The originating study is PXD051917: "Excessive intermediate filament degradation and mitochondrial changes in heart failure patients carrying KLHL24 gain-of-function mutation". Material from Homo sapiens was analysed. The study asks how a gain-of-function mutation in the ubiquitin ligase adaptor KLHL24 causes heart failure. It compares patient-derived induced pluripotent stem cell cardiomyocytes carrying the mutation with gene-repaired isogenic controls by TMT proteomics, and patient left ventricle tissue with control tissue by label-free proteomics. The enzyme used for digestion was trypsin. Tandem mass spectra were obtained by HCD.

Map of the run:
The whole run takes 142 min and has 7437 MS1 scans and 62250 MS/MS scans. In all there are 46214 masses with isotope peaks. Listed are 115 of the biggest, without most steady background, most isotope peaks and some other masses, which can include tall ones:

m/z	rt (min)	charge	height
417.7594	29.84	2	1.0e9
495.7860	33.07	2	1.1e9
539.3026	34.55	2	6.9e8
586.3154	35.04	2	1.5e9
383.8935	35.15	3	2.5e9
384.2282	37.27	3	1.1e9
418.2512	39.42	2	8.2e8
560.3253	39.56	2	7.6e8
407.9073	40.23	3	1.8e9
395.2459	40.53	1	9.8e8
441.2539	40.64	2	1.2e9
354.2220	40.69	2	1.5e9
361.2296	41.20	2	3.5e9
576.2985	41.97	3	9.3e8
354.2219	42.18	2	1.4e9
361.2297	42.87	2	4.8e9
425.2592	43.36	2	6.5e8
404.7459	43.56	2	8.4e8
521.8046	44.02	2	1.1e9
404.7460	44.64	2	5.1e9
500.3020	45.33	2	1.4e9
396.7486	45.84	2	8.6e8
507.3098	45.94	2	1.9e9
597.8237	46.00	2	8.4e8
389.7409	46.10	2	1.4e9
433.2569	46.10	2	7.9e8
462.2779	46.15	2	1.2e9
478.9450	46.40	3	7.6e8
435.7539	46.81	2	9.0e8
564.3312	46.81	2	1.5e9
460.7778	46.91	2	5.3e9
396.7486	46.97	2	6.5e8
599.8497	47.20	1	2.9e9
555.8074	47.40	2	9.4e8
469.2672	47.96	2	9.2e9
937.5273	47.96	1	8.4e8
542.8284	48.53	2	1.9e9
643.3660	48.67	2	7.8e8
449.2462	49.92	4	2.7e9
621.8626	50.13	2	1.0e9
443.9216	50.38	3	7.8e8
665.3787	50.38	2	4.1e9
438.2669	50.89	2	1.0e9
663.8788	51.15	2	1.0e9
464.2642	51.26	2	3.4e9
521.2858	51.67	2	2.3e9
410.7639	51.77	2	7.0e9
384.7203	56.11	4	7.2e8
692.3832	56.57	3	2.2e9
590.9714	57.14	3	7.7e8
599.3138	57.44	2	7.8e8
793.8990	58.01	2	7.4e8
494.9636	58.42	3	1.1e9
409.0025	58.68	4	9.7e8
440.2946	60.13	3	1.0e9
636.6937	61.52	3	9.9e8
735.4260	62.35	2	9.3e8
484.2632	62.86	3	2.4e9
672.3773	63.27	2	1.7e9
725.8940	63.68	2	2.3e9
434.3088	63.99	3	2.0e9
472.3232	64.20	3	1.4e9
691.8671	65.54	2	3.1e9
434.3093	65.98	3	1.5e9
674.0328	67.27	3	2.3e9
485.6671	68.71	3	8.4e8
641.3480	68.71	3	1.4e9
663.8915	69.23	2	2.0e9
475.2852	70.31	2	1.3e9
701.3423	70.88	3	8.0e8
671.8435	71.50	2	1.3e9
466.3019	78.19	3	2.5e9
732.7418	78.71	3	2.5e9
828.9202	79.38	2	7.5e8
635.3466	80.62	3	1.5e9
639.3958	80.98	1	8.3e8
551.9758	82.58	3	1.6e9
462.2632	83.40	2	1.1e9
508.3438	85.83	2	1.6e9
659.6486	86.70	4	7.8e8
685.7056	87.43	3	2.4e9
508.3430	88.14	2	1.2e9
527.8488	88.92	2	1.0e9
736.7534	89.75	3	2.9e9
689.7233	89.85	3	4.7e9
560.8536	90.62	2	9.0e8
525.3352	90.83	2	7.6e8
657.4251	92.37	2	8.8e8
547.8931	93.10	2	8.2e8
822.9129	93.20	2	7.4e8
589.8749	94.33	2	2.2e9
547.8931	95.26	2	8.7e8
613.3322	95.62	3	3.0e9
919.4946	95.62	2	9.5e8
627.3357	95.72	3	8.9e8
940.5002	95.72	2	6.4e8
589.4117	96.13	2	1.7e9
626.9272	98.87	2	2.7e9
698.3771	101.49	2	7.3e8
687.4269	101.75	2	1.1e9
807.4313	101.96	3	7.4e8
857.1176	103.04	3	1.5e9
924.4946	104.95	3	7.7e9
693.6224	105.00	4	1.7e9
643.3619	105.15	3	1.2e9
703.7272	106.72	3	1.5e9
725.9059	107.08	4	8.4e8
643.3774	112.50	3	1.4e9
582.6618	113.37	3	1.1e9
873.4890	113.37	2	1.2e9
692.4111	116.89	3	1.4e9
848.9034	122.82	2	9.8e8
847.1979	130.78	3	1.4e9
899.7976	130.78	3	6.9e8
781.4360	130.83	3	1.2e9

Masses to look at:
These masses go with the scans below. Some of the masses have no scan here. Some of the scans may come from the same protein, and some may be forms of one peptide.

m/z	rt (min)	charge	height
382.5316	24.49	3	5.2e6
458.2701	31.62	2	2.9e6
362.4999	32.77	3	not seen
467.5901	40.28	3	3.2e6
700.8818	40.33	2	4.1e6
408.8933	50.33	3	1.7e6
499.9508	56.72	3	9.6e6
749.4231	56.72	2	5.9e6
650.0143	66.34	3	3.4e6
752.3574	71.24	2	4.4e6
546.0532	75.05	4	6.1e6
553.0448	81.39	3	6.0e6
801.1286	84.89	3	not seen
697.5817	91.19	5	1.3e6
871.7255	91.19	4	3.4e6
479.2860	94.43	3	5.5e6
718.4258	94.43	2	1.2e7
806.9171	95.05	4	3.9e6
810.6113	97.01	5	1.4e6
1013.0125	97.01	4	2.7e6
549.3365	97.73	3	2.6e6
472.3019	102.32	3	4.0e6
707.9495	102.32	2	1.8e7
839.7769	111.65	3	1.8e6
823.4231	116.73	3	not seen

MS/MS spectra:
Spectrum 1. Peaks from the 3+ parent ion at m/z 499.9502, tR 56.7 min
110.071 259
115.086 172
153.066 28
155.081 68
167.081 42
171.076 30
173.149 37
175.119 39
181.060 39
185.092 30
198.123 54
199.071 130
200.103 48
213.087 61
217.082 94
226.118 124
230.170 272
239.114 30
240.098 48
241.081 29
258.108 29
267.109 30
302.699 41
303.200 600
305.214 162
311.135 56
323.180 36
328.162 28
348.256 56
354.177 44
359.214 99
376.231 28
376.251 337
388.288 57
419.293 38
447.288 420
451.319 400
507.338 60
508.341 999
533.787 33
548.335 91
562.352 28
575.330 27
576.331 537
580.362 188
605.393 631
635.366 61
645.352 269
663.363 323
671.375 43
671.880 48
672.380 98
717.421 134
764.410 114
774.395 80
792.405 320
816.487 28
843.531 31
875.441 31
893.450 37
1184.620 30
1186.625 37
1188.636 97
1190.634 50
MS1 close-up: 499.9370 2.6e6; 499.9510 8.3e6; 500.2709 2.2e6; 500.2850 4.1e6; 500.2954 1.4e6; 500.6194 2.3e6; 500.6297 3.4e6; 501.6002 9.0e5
Explained peaks: int. PG 155.08, int. ES-H2O 199.07, int. ES 217.08, y3++ 303.20, intact tag 305.21, a1 348.26, b1 376.25, a2 419.29, b2 447.29, y1 451.32, y2 508.34, a3 548.34, b3 576.33, y3 605.39, a4 635.37, b4-H2O 645.35, b4 663.36, a5 764.41, b5-H2O 774.40, b5 792.41, b6-H2O 875.44, b6 893.45
Best candidate: [TMTpro]-AAESETPGK[TMTpro] (99%)
From: Ribosomal L1 domain-containing protein 1 (RSL1D1, O76021)

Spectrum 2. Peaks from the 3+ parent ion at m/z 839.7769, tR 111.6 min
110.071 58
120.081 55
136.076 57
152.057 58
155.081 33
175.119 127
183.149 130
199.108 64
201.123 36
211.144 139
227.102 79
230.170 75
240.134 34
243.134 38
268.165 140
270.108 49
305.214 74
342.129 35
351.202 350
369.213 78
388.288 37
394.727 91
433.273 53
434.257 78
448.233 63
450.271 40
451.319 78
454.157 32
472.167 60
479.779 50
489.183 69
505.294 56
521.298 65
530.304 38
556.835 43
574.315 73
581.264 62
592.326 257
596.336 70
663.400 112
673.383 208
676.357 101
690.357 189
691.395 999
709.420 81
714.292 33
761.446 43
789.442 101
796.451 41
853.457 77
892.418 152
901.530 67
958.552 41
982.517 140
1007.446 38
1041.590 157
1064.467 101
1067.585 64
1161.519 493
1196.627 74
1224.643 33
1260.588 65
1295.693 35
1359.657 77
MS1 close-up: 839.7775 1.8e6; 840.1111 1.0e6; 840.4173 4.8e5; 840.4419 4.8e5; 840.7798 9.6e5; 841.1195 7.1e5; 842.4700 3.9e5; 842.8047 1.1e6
Explained peaks: int. PG 155.08, y1 175.12, int. PL-CO 183.15, int. TV 201.12, int. PL 211.14, int. LE 243.13, int. PLG 268.17, int. PGD 270.11, intact tag 305.21, int. PLGT 369.21, b1 434.26, y3 448.23, int. PGDSD 472.17, b2 505.29, b3-H2O 574.32, y10++ 581.26, b3 592.33, a4 663.40, b4-H2O 673.38, y5 690.36, b4 691.40, y7 892.42, b6 901.53, b7 958.55, y8 1007.45, b8-H2O 1041.59, y9 1064.47, y10 1161.52, y11 1260.59, y12 1359.66
Best candidate: [TMTpro]-EASVPLGTVVVPGDSDLELC[Carbamidomethyl]R (99%)
From: Diacylglycerol kinase zeta (DGKZ, Q13574)

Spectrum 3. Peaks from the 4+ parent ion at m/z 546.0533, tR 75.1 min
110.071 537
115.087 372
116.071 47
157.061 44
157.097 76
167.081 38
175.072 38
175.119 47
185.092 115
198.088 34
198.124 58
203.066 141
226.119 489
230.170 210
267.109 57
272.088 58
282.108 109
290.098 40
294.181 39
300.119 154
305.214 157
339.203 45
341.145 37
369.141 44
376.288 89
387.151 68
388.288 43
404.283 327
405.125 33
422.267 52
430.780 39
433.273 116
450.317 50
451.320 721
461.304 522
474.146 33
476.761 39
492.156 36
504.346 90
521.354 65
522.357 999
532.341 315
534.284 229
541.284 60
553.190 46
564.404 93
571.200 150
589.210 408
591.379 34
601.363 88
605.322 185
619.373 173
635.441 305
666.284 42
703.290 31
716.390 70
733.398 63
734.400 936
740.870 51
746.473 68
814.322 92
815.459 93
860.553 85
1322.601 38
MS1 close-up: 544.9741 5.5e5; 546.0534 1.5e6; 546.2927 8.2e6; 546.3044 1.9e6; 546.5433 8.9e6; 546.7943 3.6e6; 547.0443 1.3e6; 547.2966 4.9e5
Explained peaks: imm(H) 110.07, intact tag 305.21, y1 451.32, b6++ 476.76, b2 534.28, b7++ 541.28, y2 564.40, b3 605.32, b11++ 740.87, b5 815.46
Best candidate: [TMTpro]-NDAPLHEINGDHLK[TMTpro] (99%)
From: Glypican-4 (GPC4, O75487)
Looks chimeric with: [TMTpro]-VGASDPSDSSDPQIAK[TMTpro] (4+), giving b2 461.30, y2 522.36, b3 532.34, b4 619.37, y3 635.44, b5 734.40, y5 860.55, b11 1322.60

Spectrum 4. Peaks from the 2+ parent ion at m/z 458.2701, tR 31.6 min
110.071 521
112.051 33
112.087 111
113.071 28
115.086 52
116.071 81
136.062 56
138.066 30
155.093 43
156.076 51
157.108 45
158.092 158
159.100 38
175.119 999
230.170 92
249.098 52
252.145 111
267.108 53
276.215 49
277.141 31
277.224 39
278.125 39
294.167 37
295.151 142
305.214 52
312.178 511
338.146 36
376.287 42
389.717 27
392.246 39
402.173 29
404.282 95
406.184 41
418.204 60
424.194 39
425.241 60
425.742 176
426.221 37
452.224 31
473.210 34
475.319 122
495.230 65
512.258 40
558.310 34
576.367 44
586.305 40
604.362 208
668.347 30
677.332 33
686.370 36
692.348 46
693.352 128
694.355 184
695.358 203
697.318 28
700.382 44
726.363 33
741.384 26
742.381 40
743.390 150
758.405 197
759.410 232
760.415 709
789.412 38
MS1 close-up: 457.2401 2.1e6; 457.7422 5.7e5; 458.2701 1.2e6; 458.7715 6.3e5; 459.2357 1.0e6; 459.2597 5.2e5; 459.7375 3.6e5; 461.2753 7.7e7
Explained peaks: no assignments
Best candidate: no confident match

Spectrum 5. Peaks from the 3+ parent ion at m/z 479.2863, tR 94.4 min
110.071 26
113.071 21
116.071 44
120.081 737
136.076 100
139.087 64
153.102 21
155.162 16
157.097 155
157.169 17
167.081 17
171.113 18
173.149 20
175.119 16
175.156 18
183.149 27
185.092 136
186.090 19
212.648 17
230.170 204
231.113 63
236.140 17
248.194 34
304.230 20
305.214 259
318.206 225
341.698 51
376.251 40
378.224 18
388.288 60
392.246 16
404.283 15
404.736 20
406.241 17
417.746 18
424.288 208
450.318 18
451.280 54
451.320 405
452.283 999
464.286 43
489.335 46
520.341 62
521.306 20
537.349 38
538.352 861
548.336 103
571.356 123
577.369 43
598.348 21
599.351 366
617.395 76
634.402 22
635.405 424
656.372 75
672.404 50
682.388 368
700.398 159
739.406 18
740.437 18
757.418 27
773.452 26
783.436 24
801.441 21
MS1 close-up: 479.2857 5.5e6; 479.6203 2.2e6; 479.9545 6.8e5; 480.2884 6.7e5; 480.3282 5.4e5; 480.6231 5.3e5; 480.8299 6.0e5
Explained peaks: imm(F) 120.08, int. PS-CO 157.10, int. PS-H2O 167.08, int. PS 185.09, intact tag 305.21, y3++ 318.21, a1 424.29, y1 451.32, b1 452.28, y2-H2O 520.34, y2 538.35, a2 571.36, b2 599.35, y3-H2O 617.40, y3 635.41, a3 672.40, b3-H2O 682.39, b3 700.40, a4 773.45, b4-H2O 783.44, b4 801.44
Best candidate: [TMTpro]-FFTTPSK[TMTpro] (99%)
From: Ribosomal L1 domain-containing protein 1 (RSL1D1, O76021)

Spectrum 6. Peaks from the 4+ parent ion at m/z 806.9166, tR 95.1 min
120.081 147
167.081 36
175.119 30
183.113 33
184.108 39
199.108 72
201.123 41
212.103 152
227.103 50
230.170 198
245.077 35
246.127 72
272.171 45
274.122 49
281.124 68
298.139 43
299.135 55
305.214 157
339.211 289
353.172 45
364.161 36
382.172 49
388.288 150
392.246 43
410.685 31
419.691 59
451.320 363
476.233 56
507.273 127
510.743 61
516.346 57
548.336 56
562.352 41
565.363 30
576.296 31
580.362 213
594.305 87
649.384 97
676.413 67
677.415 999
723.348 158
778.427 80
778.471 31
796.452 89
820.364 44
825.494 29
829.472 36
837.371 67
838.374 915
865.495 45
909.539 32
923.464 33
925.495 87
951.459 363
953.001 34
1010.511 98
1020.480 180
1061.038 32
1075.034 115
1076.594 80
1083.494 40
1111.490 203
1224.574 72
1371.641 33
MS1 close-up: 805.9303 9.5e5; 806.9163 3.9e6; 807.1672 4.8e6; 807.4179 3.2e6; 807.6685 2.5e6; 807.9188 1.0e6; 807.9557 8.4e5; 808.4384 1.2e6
Explained peaks: imm(F) 120.08, int. PN-CO 184.11, int. TP 199.11, int. PN 212.10, int. EP 227.10, int. ED 245.08, int. IC[Carbamidomethyl]-CO 246.13, int. IC[Carbamidomethyl] 274.12, int. PNS-H2O 281.12, int. PNS 299.14, intact tag 305.21, y3++ 339.21, b1 392.25, y1 451.32, b2 507.27, int. K[TMTpro]D 548.34, y2-H2O 562.35, b3-H2O 576.30, y2 580.36, b3 594.31, int. TK[TMTpro]D 649.38, y3 677.42, b4 723.35, int. TK[TMTpro]DE 778.43, int. FTK[TMTpro]D 796.45, b5-H2O 820.36, b5 838.37, y5 865.50, a6 923.46, b6 951.46, b11++ 953.00, b12++ 1010.51, b13++ 1075.03, y7 1076.59, a7 1083.49, b7 1111.49, b8 1224.57, b9 1371.64
Best candidate: [TMTpro]-SDSEDIC[Carbamidomethyl]LFTK[TMTpro]DEPNSTPEK[TMTpro] (99%)
From: Ribosomal L1 domain-containing protein 1 (RSL1D1, O76021)

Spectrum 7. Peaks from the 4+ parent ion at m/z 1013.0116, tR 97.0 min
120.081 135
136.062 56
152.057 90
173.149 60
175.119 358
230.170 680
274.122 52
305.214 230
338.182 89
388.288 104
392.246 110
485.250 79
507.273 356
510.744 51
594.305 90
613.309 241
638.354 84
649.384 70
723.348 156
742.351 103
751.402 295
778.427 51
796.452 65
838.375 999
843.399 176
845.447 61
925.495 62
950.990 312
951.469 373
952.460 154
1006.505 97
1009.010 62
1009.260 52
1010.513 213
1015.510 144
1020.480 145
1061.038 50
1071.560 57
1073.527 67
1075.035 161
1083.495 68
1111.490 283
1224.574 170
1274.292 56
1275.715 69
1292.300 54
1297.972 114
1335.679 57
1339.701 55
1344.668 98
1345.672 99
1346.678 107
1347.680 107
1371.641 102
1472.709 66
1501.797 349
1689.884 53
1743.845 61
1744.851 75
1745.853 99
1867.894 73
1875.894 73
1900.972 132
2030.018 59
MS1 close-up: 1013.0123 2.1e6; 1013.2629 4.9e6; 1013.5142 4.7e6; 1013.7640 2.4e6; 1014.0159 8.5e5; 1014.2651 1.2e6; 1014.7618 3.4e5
Relative to scan 6, this peptide measures about 824.38 Da heavier. The peaks in common include that scan's b3, b4, b5, b7, b8, b9, b12++ and b13++. Shifted by that mass, divided by the ion's charge: that scan's y3 to 1501.80 (y9 here), y3++ to 751.40 (y9++ here), y5 to 1689.88 (y11 here), y7 to 1900.97 (y13 here).
Explained peaks: imm(F) 120.08, y1 175.12, int. IC[Carbamidomethyl] 274.12, intact tag 305.21, y2 338.18, b1 392.25, y3 485.25, b2 507.27, b3 594.31, y4 613.31, y7++ 638.35, int. TK[TMTpro]D 649.38, b4 723.35, y5 742.35, y9++ 751.40, int. TK[TMTpro]DE 778.43, int. FTK[TMTpro]D 796.45, b5 838.38, y6 843.40, y11++ 845.45, y13++ 950.99, y14-H2O++ 1006.51, b12++ 1010.51, y14++ 1015.51, b13++ 1075.04, a7 1083.50, b7 1111.49, b8 1224.57, b25+++ 1292.30, y17++ 1339.70, b9 1371.64, y9 1501.80, y11 1689.88, y13 1900.97, y14 2030.02
Best candidate: [TMTpro]-SDSEDIC[Carbamidomethyl]LFTK[TMTpro]DEPNSTPEK[TMTpro]TEQFYR (99%)
From: Ribosomal L1 domain-containing protein 1 (RSL1D1, O76021)

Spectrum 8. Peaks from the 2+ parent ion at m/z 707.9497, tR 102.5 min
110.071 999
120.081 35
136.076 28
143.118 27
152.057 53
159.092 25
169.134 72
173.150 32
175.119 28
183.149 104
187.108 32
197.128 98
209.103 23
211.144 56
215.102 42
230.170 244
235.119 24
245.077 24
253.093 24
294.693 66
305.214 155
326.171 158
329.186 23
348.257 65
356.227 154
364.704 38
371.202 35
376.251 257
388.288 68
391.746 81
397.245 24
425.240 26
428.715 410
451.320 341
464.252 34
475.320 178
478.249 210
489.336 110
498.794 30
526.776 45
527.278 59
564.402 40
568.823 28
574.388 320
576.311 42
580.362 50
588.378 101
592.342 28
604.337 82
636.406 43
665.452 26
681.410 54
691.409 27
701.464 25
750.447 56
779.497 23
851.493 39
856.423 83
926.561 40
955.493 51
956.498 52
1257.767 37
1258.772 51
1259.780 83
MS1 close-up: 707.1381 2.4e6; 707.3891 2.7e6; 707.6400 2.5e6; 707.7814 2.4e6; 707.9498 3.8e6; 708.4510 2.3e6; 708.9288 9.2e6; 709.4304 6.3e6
Explained peaks: imm(F) 120.08, intact tag 305.21, a1 348.26, b1 376.25, y1 451.32, b2 489.34, y2 564.40, b3 636.41, y3 665.45, b4 750.45, y4 779.50, b5 851.49, y5 926.56
Best candidate: [TMTpro]-ALFNTLK[TMTpro] (99%)
From: Armadillo repeat-containing X-linked protein 1 (ARMCX1, Q9P291)
Looks chimeric with: [TMTpro]-GNQHDVPVIPLDVVDNQTEK[TMTpro] (4+), giving y2 580.36, b3 604.34, y3 681.41, b5 856.42, b6 955.49

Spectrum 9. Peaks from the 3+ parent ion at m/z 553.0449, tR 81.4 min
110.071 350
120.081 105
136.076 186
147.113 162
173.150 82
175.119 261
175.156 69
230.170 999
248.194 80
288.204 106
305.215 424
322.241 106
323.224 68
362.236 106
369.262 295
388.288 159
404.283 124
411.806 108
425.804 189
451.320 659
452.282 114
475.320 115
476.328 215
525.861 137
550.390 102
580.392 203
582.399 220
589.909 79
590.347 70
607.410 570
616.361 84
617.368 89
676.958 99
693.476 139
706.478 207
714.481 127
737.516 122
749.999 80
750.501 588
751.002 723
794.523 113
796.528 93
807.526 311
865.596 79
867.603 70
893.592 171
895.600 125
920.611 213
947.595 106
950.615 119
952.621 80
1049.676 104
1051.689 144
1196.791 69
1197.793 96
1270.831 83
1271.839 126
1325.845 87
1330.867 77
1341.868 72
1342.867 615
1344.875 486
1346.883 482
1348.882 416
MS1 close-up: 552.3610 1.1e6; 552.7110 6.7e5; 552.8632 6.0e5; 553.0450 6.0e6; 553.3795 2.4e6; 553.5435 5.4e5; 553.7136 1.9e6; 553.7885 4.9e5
Explained peaks: intact tag 305.22, b1++ 369.26, b2++ 425.80, y1 451.32, b3++ 476.33, b4++ 525.86, y2 550.39, y3 607.41, y4 706.48, b1 737.52, y5 807.53, y6 920.61
Best candidate: [TMTpro]-K[TMTpro]ITVGVK[TMTpro] (99%)
From: Small ribosomal subunit protein eS4, Y isoform 1 (RPS4Y1, P22090)

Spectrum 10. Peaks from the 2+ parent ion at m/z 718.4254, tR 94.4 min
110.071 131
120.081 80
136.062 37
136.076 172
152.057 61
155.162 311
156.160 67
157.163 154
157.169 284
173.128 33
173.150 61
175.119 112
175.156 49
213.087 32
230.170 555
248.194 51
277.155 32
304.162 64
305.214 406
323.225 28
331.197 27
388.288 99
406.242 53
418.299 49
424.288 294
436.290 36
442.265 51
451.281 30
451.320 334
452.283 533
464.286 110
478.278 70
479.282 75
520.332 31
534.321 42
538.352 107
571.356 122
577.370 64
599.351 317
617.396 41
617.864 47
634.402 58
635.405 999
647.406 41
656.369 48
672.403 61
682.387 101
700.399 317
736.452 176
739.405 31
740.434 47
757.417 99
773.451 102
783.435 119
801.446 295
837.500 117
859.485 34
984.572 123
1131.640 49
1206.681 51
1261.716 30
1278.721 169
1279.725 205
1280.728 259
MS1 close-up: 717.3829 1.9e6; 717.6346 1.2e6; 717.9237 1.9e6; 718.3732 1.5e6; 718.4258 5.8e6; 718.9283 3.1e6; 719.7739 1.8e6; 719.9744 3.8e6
Same neutral mass as scan 5, in a different charge state and at about the same time. Recurring here: that scan's b1, b2, b3, b4, y1, y2 and y3.
Explained peaks: imm(F) 120.08, intact tag 305.21, a1 424.29, y1 451.32, b1 452.28, y2 538.35, a2 571.36, b2 599.35, y3-H2O 617.40, y3 635.41, a3 672.40, b3-H2O 682.39, b3 700.40, y4 736.45, a4 773.45, b4-H2O 783.44, b4 801.45, y5 837.50, y6 984.57
Best candidate: [TMTpro]-FFTTPSK[TMTpro] (99%)
From: Ribosomal L1 domain-containing protein 1 (RSL1D1, O76021)

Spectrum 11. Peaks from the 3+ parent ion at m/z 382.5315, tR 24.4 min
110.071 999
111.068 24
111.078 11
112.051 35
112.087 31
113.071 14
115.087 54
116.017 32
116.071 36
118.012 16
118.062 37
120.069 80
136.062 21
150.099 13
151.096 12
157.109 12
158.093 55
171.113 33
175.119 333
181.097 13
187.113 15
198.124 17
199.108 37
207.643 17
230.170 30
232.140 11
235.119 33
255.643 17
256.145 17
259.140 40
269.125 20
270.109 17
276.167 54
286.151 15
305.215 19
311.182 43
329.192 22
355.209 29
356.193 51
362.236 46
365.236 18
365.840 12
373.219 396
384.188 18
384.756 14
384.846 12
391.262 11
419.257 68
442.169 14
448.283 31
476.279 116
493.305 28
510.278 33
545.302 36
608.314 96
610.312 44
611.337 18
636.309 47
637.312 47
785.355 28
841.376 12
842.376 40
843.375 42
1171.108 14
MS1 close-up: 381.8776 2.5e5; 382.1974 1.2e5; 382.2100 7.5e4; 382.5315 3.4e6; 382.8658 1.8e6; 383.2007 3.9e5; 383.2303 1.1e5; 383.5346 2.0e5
Explained peaks: imm(H) 110.07, imm(R-NH3) 112.09, y1-H2O 157.11, y1-NH3 158.09, int. PT-CO 171.11, y1 175.12, int. PT-H2O 181.10, y3++ 187.11, int. PT 199.11, int. HP 235.12, y4++ 255.64, y2-NH3 259.14, y2 276.17, intact tag 305.22, y3-H2O 355.21, y3-NH3 356.19, b1 362.24, y3 373.22, a2 391.26, b2 419.26, a3 448.28, b3 476.28, y4 510.28, a4 608.31, b4 636.31
Best candidate: [TMTpro]-GGGC[Carbamidomethyl]HPTR (99%)
From: Armadillo repeat-containing X-linked protein 1 (ARMCX1, Q9P291)

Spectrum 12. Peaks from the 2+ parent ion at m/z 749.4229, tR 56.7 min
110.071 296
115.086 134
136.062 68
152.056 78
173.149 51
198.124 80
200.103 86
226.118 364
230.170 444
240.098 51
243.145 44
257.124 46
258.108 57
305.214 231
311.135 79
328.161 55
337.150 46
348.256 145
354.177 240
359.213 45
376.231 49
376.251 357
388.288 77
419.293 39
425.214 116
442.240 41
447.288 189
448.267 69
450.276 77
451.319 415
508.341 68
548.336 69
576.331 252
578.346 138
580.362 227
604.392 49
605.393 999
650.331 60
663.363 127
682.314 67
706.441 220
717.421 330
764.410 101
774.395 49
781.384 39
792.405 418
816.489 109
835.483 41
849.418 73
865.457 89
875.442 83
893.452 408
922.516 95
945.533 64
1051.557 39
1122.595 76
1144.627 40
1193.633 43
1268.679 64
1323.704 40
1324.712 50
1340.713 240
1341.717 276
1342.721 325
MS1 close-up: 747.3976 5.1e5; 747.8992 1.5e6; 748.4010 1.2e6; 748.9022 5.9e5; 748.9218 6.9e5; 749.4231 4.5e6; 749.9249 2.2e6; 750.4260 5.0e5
The same neutral mass as scan 1, in a different charge state and at about the same time. The peaks in common include that scan's b2, b3, b4, b5, b6, y1, y2 and y3.
Explained peaks: intact tag 305.21, a1 348.26, b1 376.25, a2 419.29, b2 447.29, y1 451.32, y2 508.34, a3 548.34, b3 576.33, y3 605.39, b4 663.36, y4 706.44, a5 764.41, b5-H2O 774.40, b5 792.41, y5 835.48, a6 865.46, b6-H2O 875.44, b6 893.45, y6 922.52, y7 1051.56, y8 1122.60
Best candidate: [TMTpro]-AAESETPGK[TMTpro] (99%)
From: Ribosomal L1 domain-containing protein 1 (RSL1D1, O76021)

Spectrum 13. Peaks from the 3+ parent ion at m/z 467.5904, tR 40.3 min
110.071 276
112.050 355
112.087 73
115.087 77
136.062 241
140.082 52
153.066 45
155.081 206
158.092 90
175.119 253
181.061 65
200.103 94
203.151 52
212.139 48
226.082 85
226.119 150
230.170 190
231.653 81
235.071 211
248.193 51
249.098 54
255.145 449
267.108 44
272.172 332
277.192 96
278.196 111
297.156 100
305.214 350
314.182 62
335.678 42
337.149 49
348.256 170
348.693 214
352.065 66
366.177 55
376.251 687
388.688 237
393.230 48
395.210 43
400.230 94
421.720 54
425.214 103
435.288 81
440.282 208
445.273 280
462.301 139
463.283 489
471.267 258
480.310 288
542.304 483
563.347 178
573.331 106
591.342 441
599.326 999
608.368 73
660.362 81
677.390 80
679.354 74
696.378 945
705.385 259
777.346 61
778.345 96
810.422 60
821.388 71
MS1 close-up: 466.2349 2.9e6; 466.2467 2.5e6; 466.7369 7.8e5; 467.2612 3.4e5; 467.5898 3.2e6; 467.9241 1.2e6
Explained peaks: imm(R-NH3) 112.09, int. PG 155.08, y1-NH3 158.09, y1 175.12, int. AQ 200.10, int. QP 226.12, y2-NH3 255.15, y2 272.17, int. AQP 297.16, intact tag 305.21, a1 348.26, y7++ 348.69, b1 376.25, y3 400.23, int. PGAAQ 425.21, a2 435.29, b2-H2O 445.27, b2 463.28, y4 471.27, y5 542.30, a3 563.35, b3-H2O 573.33, b3 591.34, y6 599.33, a4 677.39, y7-NH3 679.35, y7 696.38, b4 705.39, y8 810.42
Best candidate: [TMTpro]-ASQNPGAAQPR (99%)
From: Melanoma-associated antigen D1 (MAGED1, Q9Y5V3)

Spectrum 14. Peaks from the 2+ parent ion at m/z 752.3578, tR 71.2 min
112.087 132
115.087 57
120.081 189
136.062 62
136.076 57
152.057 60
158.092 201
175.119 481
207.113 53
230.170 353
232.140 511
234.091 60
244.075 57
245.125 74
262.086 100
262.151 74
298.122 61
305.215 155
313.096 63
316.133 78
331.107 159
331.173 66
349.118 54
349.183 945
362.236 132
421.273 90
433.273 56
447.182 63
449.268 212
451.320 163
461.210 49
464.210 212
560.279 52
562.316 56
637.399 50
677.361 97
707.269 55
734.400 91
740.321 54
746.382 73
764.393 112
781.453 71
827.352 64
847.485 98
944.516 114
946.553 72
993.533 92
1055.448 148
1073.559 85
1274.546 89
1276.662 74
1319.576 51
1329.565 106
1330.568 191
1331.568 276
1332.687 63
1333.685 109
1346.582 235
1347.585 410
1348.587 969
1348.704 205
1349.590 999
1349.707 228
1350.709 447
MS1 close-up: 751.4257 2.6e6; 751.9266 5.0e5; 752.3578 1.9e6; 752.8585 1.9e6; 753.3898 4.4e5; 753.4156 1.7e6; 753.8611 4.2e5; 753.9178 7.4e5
Explained peaks: imm(R-NH3) 112.09, imm(F) 120.08, y1-NH3 158.09, y1 175.12, y2-NH3 245.13, y2 262.15, int. SPM-H2O 298.12, intact tag 305.22, int. SPM 316.13, y3-H2O 331.17, y3 349.18, b1 362.24, a2 421.27, y4-NH3 447.18, b2 449.27, y4 464.21, b4 677.36, int. PMSFED 707.27, y6 740.32, b5-H2O 746.38, b5 764.39, y7 827.35, y9 1055.45
Best candidate: [TMTpro]-GSPMSFEDSSR (99%)
From: Ubiquitin-protein ligase E3C (UBE3C, Q15386)

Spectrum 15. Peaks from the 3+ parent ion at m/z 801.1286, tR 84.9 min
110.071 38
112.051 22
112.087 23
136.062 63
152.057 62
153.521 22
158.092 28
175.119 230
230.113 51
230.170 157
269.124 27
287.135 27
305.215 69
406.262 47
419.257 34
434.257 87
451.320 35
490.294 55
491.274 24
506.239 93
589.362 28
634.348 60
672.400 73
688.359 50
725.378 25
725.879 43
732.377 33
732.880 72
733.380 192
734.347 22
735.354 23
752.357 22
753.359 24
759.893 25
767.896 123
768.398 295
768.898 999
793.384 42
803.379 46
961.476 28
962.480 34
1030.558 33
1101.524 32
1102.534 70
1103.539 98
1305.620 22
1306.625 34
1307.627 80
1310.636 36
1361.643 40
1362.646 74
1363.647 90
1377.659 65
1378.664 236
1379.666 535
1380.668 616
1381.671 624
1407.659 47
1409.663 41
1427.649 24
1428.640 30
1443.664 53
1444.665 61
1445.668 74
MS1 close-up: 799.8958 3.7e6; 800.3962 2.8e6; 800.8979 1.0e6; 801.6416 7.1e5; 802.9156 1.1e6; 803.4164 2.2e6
Explained peaks: no assignments
Best candidate: no confident match

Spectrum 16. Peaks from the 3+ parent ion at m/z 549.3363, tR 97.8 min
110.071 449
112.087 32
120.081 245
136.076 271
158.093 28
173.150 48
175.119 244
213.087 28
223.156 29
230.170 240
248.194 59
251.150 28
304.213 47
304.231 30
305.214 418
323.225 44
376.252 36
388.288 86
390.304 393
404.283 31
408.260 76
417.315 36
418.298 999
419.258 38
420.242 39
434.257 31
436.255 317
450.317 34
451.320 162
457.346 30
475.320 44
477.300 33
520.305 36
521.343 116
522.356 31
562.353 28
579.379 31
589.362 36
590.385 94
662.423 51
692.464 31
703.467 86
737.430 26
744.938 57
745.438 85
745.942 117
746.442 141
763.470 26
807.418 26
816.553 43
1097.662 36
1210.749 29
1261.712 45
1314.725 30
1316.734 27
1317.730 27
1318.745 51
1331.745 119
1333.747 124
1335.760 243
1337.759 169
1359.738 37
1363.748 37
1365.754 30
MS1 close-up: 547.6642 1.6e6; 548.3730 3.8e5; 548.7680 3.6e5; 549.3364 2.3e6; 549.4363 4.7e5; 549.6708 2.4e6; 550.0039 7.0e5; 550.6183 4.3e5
Explained peaks: imm(R-NH3) 112.09, imm(F) 120.08, y1-NH3 158.09, y1 175.12, y2++ 304.21, intact tag 305.21, a1 408.26, b1 436.26, a2 521.34, b3 662.42, b4 763.47, y6 1097.66, y7 1210.75
Best candidate: [TMTpro]-MILTFEK[TMTpro]R (99%)
From: Beta-catenin-like protein 1 (CTNNBL1, Q8WYA6)

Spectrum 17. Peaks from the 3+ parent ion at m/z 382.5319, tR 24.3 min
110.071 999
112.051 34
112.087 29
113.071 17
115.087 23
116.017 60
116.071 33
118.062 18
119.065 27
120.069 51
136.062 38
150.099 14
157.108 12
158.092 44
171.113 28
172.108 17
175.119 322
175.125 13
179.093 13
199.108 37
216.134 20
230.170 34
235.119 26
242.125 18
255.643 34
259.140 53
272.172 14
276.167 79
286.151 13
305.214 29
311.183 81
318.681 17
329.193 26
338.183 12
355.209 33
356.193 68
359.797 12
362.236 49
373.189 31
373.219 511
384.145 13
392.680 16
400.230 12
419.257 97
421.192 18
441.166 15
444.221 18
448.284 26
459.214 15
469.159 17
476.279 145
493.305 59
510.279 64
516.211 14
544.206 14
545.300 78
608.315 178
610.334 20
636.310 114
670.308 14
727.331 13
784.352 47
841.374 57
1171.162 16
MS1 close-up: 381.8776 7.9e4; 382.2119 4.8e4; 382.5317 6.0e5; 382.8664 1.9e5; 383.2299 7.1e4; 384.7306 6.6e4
The same precursor as scan 11 and at about the same time. The peaks in common include scan 11's b2, b3, b4, y1, y2, y3, y4 and y4++.
Explained peaks: imm(H) 110.07, imm(R-NH3) 112.09, y1-H2O 157.11, y1-NH3 158.09, int. PT-CO 171.11, y1 175.12, int. PT 199.11, int. HP 235.12, y4++ 255.64, y2-NH3 259.14, y2 276.17, intact tag 305.21, y3-H2O 355.21, y3-NH3 356.19, b1 362.24, y3 373.22, y7++ 392.68, b2 419.26, a3 448.28, b3 476.28, y4 510.28, a4 608.32, b4 636.31, y5 670.31, y6 727.33, y7 784.35
Best candidate: [TMTpro]-GGGC[Carbamidomethyl]HPTR (99%)
From: Armadillo repeat-containing X-linked protein 1 (ARMCX1, Q9P291)

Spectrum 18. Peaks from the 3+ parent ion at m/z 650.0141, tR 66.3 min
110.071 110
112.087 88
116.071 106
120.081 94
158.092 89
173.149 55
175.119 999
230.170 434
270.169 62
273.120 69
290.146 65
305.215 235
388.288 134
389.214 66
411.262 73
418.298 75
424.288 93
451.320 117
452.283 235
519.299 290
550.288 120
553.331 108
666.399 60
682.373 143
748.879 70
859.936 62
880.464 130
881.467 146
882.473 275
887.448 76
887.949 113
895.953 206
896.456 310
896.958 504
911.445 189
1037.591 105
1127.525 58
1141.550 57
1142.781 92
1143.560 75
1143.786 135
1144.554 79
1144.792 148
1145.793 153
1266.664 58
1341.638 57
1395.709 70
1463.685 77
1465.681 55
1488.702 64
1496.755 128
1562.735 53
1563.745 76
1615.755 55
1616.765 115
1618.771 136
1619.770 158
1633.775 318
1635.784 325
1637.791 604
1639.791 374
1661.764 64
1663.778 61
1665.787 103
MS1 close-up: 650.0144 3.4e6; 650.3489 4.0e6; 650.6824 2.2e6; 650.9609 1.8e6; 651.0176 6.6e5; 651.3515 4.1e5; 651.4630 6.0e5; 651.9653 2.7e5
Explained peaks: imm(R-NH3) 112.09, imm(F) 120.08, y1-NH3 158.09, y1 175.12, y2-NH3 273.12, y2 290.15, intact tag 305.22, y3 389.21, y4++ 411.26, a1 424.29, b1 452.28, y6++ 519.30, b2 553.33, b3 682.37, y10++ 748.88, b5 911.45, y6 1037.59, b7 1127.53, y8 1266.66, y9 1395.71, y10 1496.76
Best candidate: [TMTpro]-FTENDSEK[TMTpro]VDR (99%)
From: Beta-catenin-like protein 1 (CTNNBL1, Q8WYA6)

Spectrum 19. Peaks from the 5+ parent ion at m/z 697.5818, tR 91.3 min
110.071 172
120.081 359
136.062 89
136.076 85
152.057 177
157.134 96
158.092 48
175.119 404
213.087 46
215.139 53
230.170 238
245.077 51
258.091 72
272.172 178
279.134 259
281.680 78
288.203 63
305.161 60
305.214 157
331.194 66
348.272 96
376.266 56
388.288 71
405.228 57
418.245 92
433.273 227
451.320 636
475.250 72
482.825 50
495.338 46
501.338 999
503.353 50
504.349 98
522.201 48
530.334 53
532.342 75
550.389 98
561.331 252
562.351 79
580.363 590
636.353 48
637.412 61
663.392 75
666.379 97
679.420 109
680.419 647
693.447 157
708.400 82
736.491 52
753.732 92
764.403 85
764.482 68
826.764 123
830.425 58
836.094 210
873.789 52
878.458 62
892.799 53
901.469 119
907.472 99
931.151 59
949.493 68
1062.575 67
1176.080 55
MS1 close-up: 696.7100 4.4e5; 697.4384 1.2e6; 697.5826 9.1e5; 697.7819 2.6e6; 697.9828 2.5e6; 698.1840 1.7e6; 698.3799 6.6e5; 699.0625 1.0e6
Explained peaks: imm(F) 120.08, imm(Y) 136.08, y2-H2O++ 281.68, intact tag 305.21, b1 433.27, y1 451.32, b2 561.33, y2-H2O 562.35, y2 580.36, y3 693.45, b3 708.40, b13+++ 764.40, y4 764.48, b15+++ 836.09, b16+++ 873.79, b17+++ 907.47, b18+++ 931.15
Best candidate: [TMTpro]-QQFTEEEIYK[TMTpro]DRDSQITAIEK[TMTpro] (99%)
From: RNA polymerase II-associated factor 1 homolog (PAF1, Q8N7H5)

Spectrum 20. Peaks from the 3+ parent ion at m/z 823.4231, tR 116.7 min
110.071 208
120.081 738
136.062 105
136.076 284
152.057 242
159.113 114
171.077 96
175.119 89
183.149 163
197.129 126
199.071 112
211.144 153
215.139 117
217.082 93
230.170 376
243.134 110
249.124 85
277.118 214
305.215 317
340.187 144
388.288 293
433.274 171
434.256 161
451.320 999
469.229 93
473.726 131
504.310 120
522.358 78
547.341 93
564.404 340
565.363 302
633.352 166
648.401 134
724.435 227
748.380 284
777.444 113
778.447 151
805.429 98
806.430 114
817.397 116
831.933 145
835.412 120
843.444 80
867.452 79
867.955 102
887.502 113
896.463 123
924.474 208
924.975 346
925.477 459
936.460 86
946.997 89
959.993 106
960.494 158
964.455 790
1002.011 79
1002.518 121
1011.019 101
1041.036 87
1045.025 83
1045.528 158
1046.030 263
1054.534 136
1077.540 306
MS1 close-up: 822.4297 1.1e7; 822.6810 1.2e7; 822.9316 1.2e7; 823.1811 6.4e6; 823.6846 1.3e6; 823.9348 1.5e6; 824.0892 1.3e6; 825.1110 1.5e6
Explained peaks: imm(F) 120.08, imm(Y) 136.08, intact tag 305.22, b1 433.27, y1 451.32, b2 504.31, y2 564.40, b3 633.35, y3 724.44, b4 748.38, b5-H2O 817.40, b5 835.41, y4 887.50, a6 936.46, b6 964.46, y5 1002.52, b7 1077.54
Best candidate: [TMTpro]-QAEDSELFELDYC[Carbamidomethyl]LK[TMTpro] (99%)
From: Insulin receptor (INSR, P06213)

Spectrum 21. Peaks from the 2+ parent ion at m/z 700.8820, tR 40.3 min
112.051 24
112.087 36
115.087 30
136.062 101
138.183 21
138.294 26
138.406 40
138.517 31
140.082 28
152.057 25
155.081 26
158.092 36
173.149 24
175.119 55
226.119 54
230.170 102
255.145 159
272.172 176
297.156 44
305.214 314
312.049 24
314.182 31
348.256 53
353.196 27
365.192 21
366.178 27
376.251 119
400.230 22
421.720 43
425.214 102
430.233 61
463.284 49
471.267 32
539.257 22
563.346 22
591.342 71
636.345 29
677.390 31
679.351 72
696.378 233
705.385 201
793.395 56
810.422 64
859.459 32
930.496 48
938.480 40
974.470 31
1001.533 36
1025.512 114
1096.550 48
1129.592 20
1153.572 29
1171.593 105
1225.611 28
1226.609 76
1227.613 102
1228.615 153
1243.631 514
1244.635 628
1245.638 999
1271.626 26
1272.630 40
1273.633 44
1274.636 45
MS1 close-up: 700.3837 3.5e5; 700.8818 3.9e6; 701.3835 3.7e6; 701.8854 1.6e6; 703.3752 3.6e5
The same neutral mass as scan 13, in a different charge state and at about the same time. The peaks in common include scan 13's b3, b4, y1, y2, y3, y4, y7 and y8.
Explained peaks: imm(R-NH3) 112.09, y1-NH3 158.09, y1 175.12, int. PGA 226.12, y2-NH3 255.15, y2 272.17, int. AQP 297.16, intact tag 305.21, a1 348.26, b1 376.25, y3 400.23, int. PGAAQ 425.21, b2 463.28, y4 471.27, a3 563.35, b3 591.34, a4 677.39, y7-NH3 679.35, y7 696.38, b4 705.39, y8-NH3 793.40, y8 810.42, b6 859.46, b7 930.50, y9 938.48, b8 1001.53, y10 1025.51, b9 1129.59
Best candidate: [TMTpro]-ASQNPGAAQPR (99%)
From: Melanoma-associated antigen D1 (MAGED1, Q9Y5V3)

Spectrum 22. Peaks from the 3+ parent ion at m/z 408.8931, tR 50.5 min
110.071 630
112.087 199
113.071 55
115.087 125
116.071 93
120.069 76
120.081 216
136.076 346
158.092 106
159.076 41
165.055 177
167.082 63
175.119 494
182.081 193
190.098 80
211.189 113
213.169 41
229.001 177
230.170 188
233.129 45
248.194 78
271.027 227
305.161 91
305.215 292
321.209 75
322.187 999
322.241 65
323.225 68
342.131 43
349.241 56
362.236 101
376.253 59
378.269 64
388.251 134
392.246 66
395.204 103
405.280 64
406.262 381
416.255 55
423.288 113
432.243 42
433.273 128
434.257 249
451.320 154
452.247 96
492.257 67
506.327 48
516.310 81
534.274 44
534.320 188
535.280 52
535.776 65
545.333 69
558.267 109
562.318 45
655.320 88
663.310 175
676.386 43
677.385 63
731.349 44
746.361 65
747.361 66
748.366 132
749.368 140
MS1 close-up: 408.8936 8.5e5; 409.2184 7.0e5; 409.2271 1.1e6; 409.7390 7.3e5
Explained peaks: imm(R-NH3) 112.09, imm(F) 120.08, y1-NH3 158.09, y1 175.12, y2-NH3 305.16, intact tag 305.22, b3-H2O++ 321.21, y2 322.19, int. PED 342.13, a1 378.27, b1 406.26, b5++ 452.25, b2-NH3 545.33, y5 663.31
Best candidate: [TMTpro]-TRPEDFR (95%)
From: Insulin receptor (INSR, P06213)

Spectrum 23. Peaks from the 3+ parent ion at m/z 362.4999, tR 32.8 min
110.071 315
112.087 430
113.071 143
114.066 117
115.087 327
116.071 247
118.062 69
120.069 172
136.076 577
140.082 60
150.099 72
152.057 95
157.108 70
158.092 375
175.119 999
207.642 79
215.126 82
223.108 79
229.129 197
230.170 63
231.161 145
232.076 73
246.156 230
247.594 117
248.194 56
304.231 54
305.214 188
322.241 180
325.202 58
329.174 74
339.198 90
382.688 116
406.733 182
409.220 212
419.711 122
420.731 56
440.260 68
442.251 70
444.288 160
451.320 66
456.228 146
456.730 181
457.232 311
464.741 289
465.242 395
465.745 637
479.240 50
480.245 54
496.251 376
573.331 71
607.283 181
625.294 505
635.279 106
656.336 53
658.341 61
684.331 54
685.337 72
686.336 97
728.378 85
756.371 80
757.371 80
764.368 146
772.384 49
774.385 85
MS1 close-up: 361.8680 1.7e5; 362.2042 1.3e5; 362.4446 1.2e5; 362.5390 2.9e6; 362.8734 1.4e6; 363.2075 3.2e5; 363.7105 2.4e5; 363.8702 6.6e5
Explained peaks: no assignments
Best candidate: none found

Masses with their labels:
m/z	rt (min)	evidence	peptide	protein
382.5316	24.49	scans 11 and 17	[TMTpro]-GGGC[Carbamidomethyl]HPTR	ARMCX1
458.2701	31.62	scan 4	not assigned	-
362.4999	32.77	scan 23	not assigned	-
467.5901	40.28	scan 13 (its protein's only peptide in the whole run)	[TMTpro]-ASQNPGAAQPR	MAGED1 (rests on one peptide)
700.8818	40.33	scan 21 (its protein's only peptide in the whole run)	[TMTpro]-ASQNPGAAQPR	MAGED1 (rests on one peptide)
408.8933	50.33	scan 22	[TMTpro]-TRPEDFR	INSR
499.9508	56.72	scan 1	[TMTpro]-AAESETPGK[TMTpro]	RSL1D1
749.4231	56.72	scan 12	[TMTpro]-AAESETPGK[TMTpro]	RSL1D1
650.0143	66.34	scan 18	[TMTpro]-FTENDSEK[TMTpro]VDR	CTNNBL1
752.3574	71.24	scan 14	[TMTpro]-GSPMSFEDSSR	UBE3C
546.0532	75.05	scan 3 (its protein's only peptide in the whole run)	[TMTpro]-NDAPLHEINGDHLK[TMTpro]	GPC4 (rests on one peptide)
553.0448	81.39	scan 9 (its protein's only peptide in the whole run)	[TMTpro]-K[TMTpro]ITVGVK[TMTpro]	RPS4Y1 (rests on one peptide)
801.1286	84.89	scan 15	not assigned	-
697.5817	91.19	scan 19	[TMTpro]-QQFTEEEIYK[TMTpro]DRDSQITAIEK[TMTpro]	PAF1
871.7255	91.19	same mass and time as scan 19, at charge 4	[TMTpro]-QQFTEEEIYK[TMTpro]DRDSQITAIEK[TMTpro]	PAF1
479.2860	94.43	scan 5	[TMTpro]-FFTTPSK[TMTpro]	RSL1D1
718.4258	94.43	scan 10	[TMTpro]-FFTTPSK[TMTpro]	RSL1D1
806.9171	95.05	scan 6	[TMTpro]-SDSEDIC[Carbamidomethyl]LFTK[TMTpro]DEPNSTPEK[TMTpro]	RSL1D1
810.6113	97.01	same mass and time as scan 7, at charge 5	[TMTpro]-SDSEDIC[Carbamidomethyl]LFTK[TMTpro]DEPNSTPEK[TMTpro]TEQFYR	RSL1D1
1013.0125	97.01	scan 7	[TMTpro]-SDSEDIC[Carbamidomethyl]LFTK[TMTpro]DEPNSTPEK[TMTpro]TEQFYR	RSL1D1
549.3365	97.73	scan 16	[TMTpro]-MILTFEK[TMTpro]R	CTNNBL1
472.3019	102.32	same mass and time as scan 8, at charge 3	[TMTpro]-ALFNTLK[TMTpro]	ARMCX1
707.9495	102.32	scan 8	[TMTpro]-ALFNTLK[TMTpro]	ARMCX1
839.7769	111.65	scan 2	[TMTpro]-EASVPLGTVVVPGDSDLELC[Carbamidomethyl]R	DGKZ
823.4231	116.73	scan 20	[TMTpro]-QAEDSELFELDYC[Carbamidomethyl]LK[TMTpro]	INSR

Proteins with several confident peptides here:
- Scans 1, 5, 6, 7, 10 and 12: 4 peptides of Ribosomal L1 domain-containing protein 1 (RSL1D1, O76021). These scans cover residues 90-115, 418-426 and 462-468 of its 490 residues.
- Scans 8, 11 and 17: 2 peptides of Armadillo repeat-containing X-linked protein 1 (ARMCX1, Q9P291). These scans cover residues 110-116 and 149-156 of its 453 residues.
- Scans 16 and 18: 2 peptides of Beta-catenin-like protein 1 (CTNNBL1, Q8WYA6). These scans cover residues 85-92 and 430-440 of its 563 residues.
- Scans 20 and 22: 2 peptides of Insulin receptor (INSR, P06213). These scans cover residues 68-74 and 662-676 of its 1382 residues.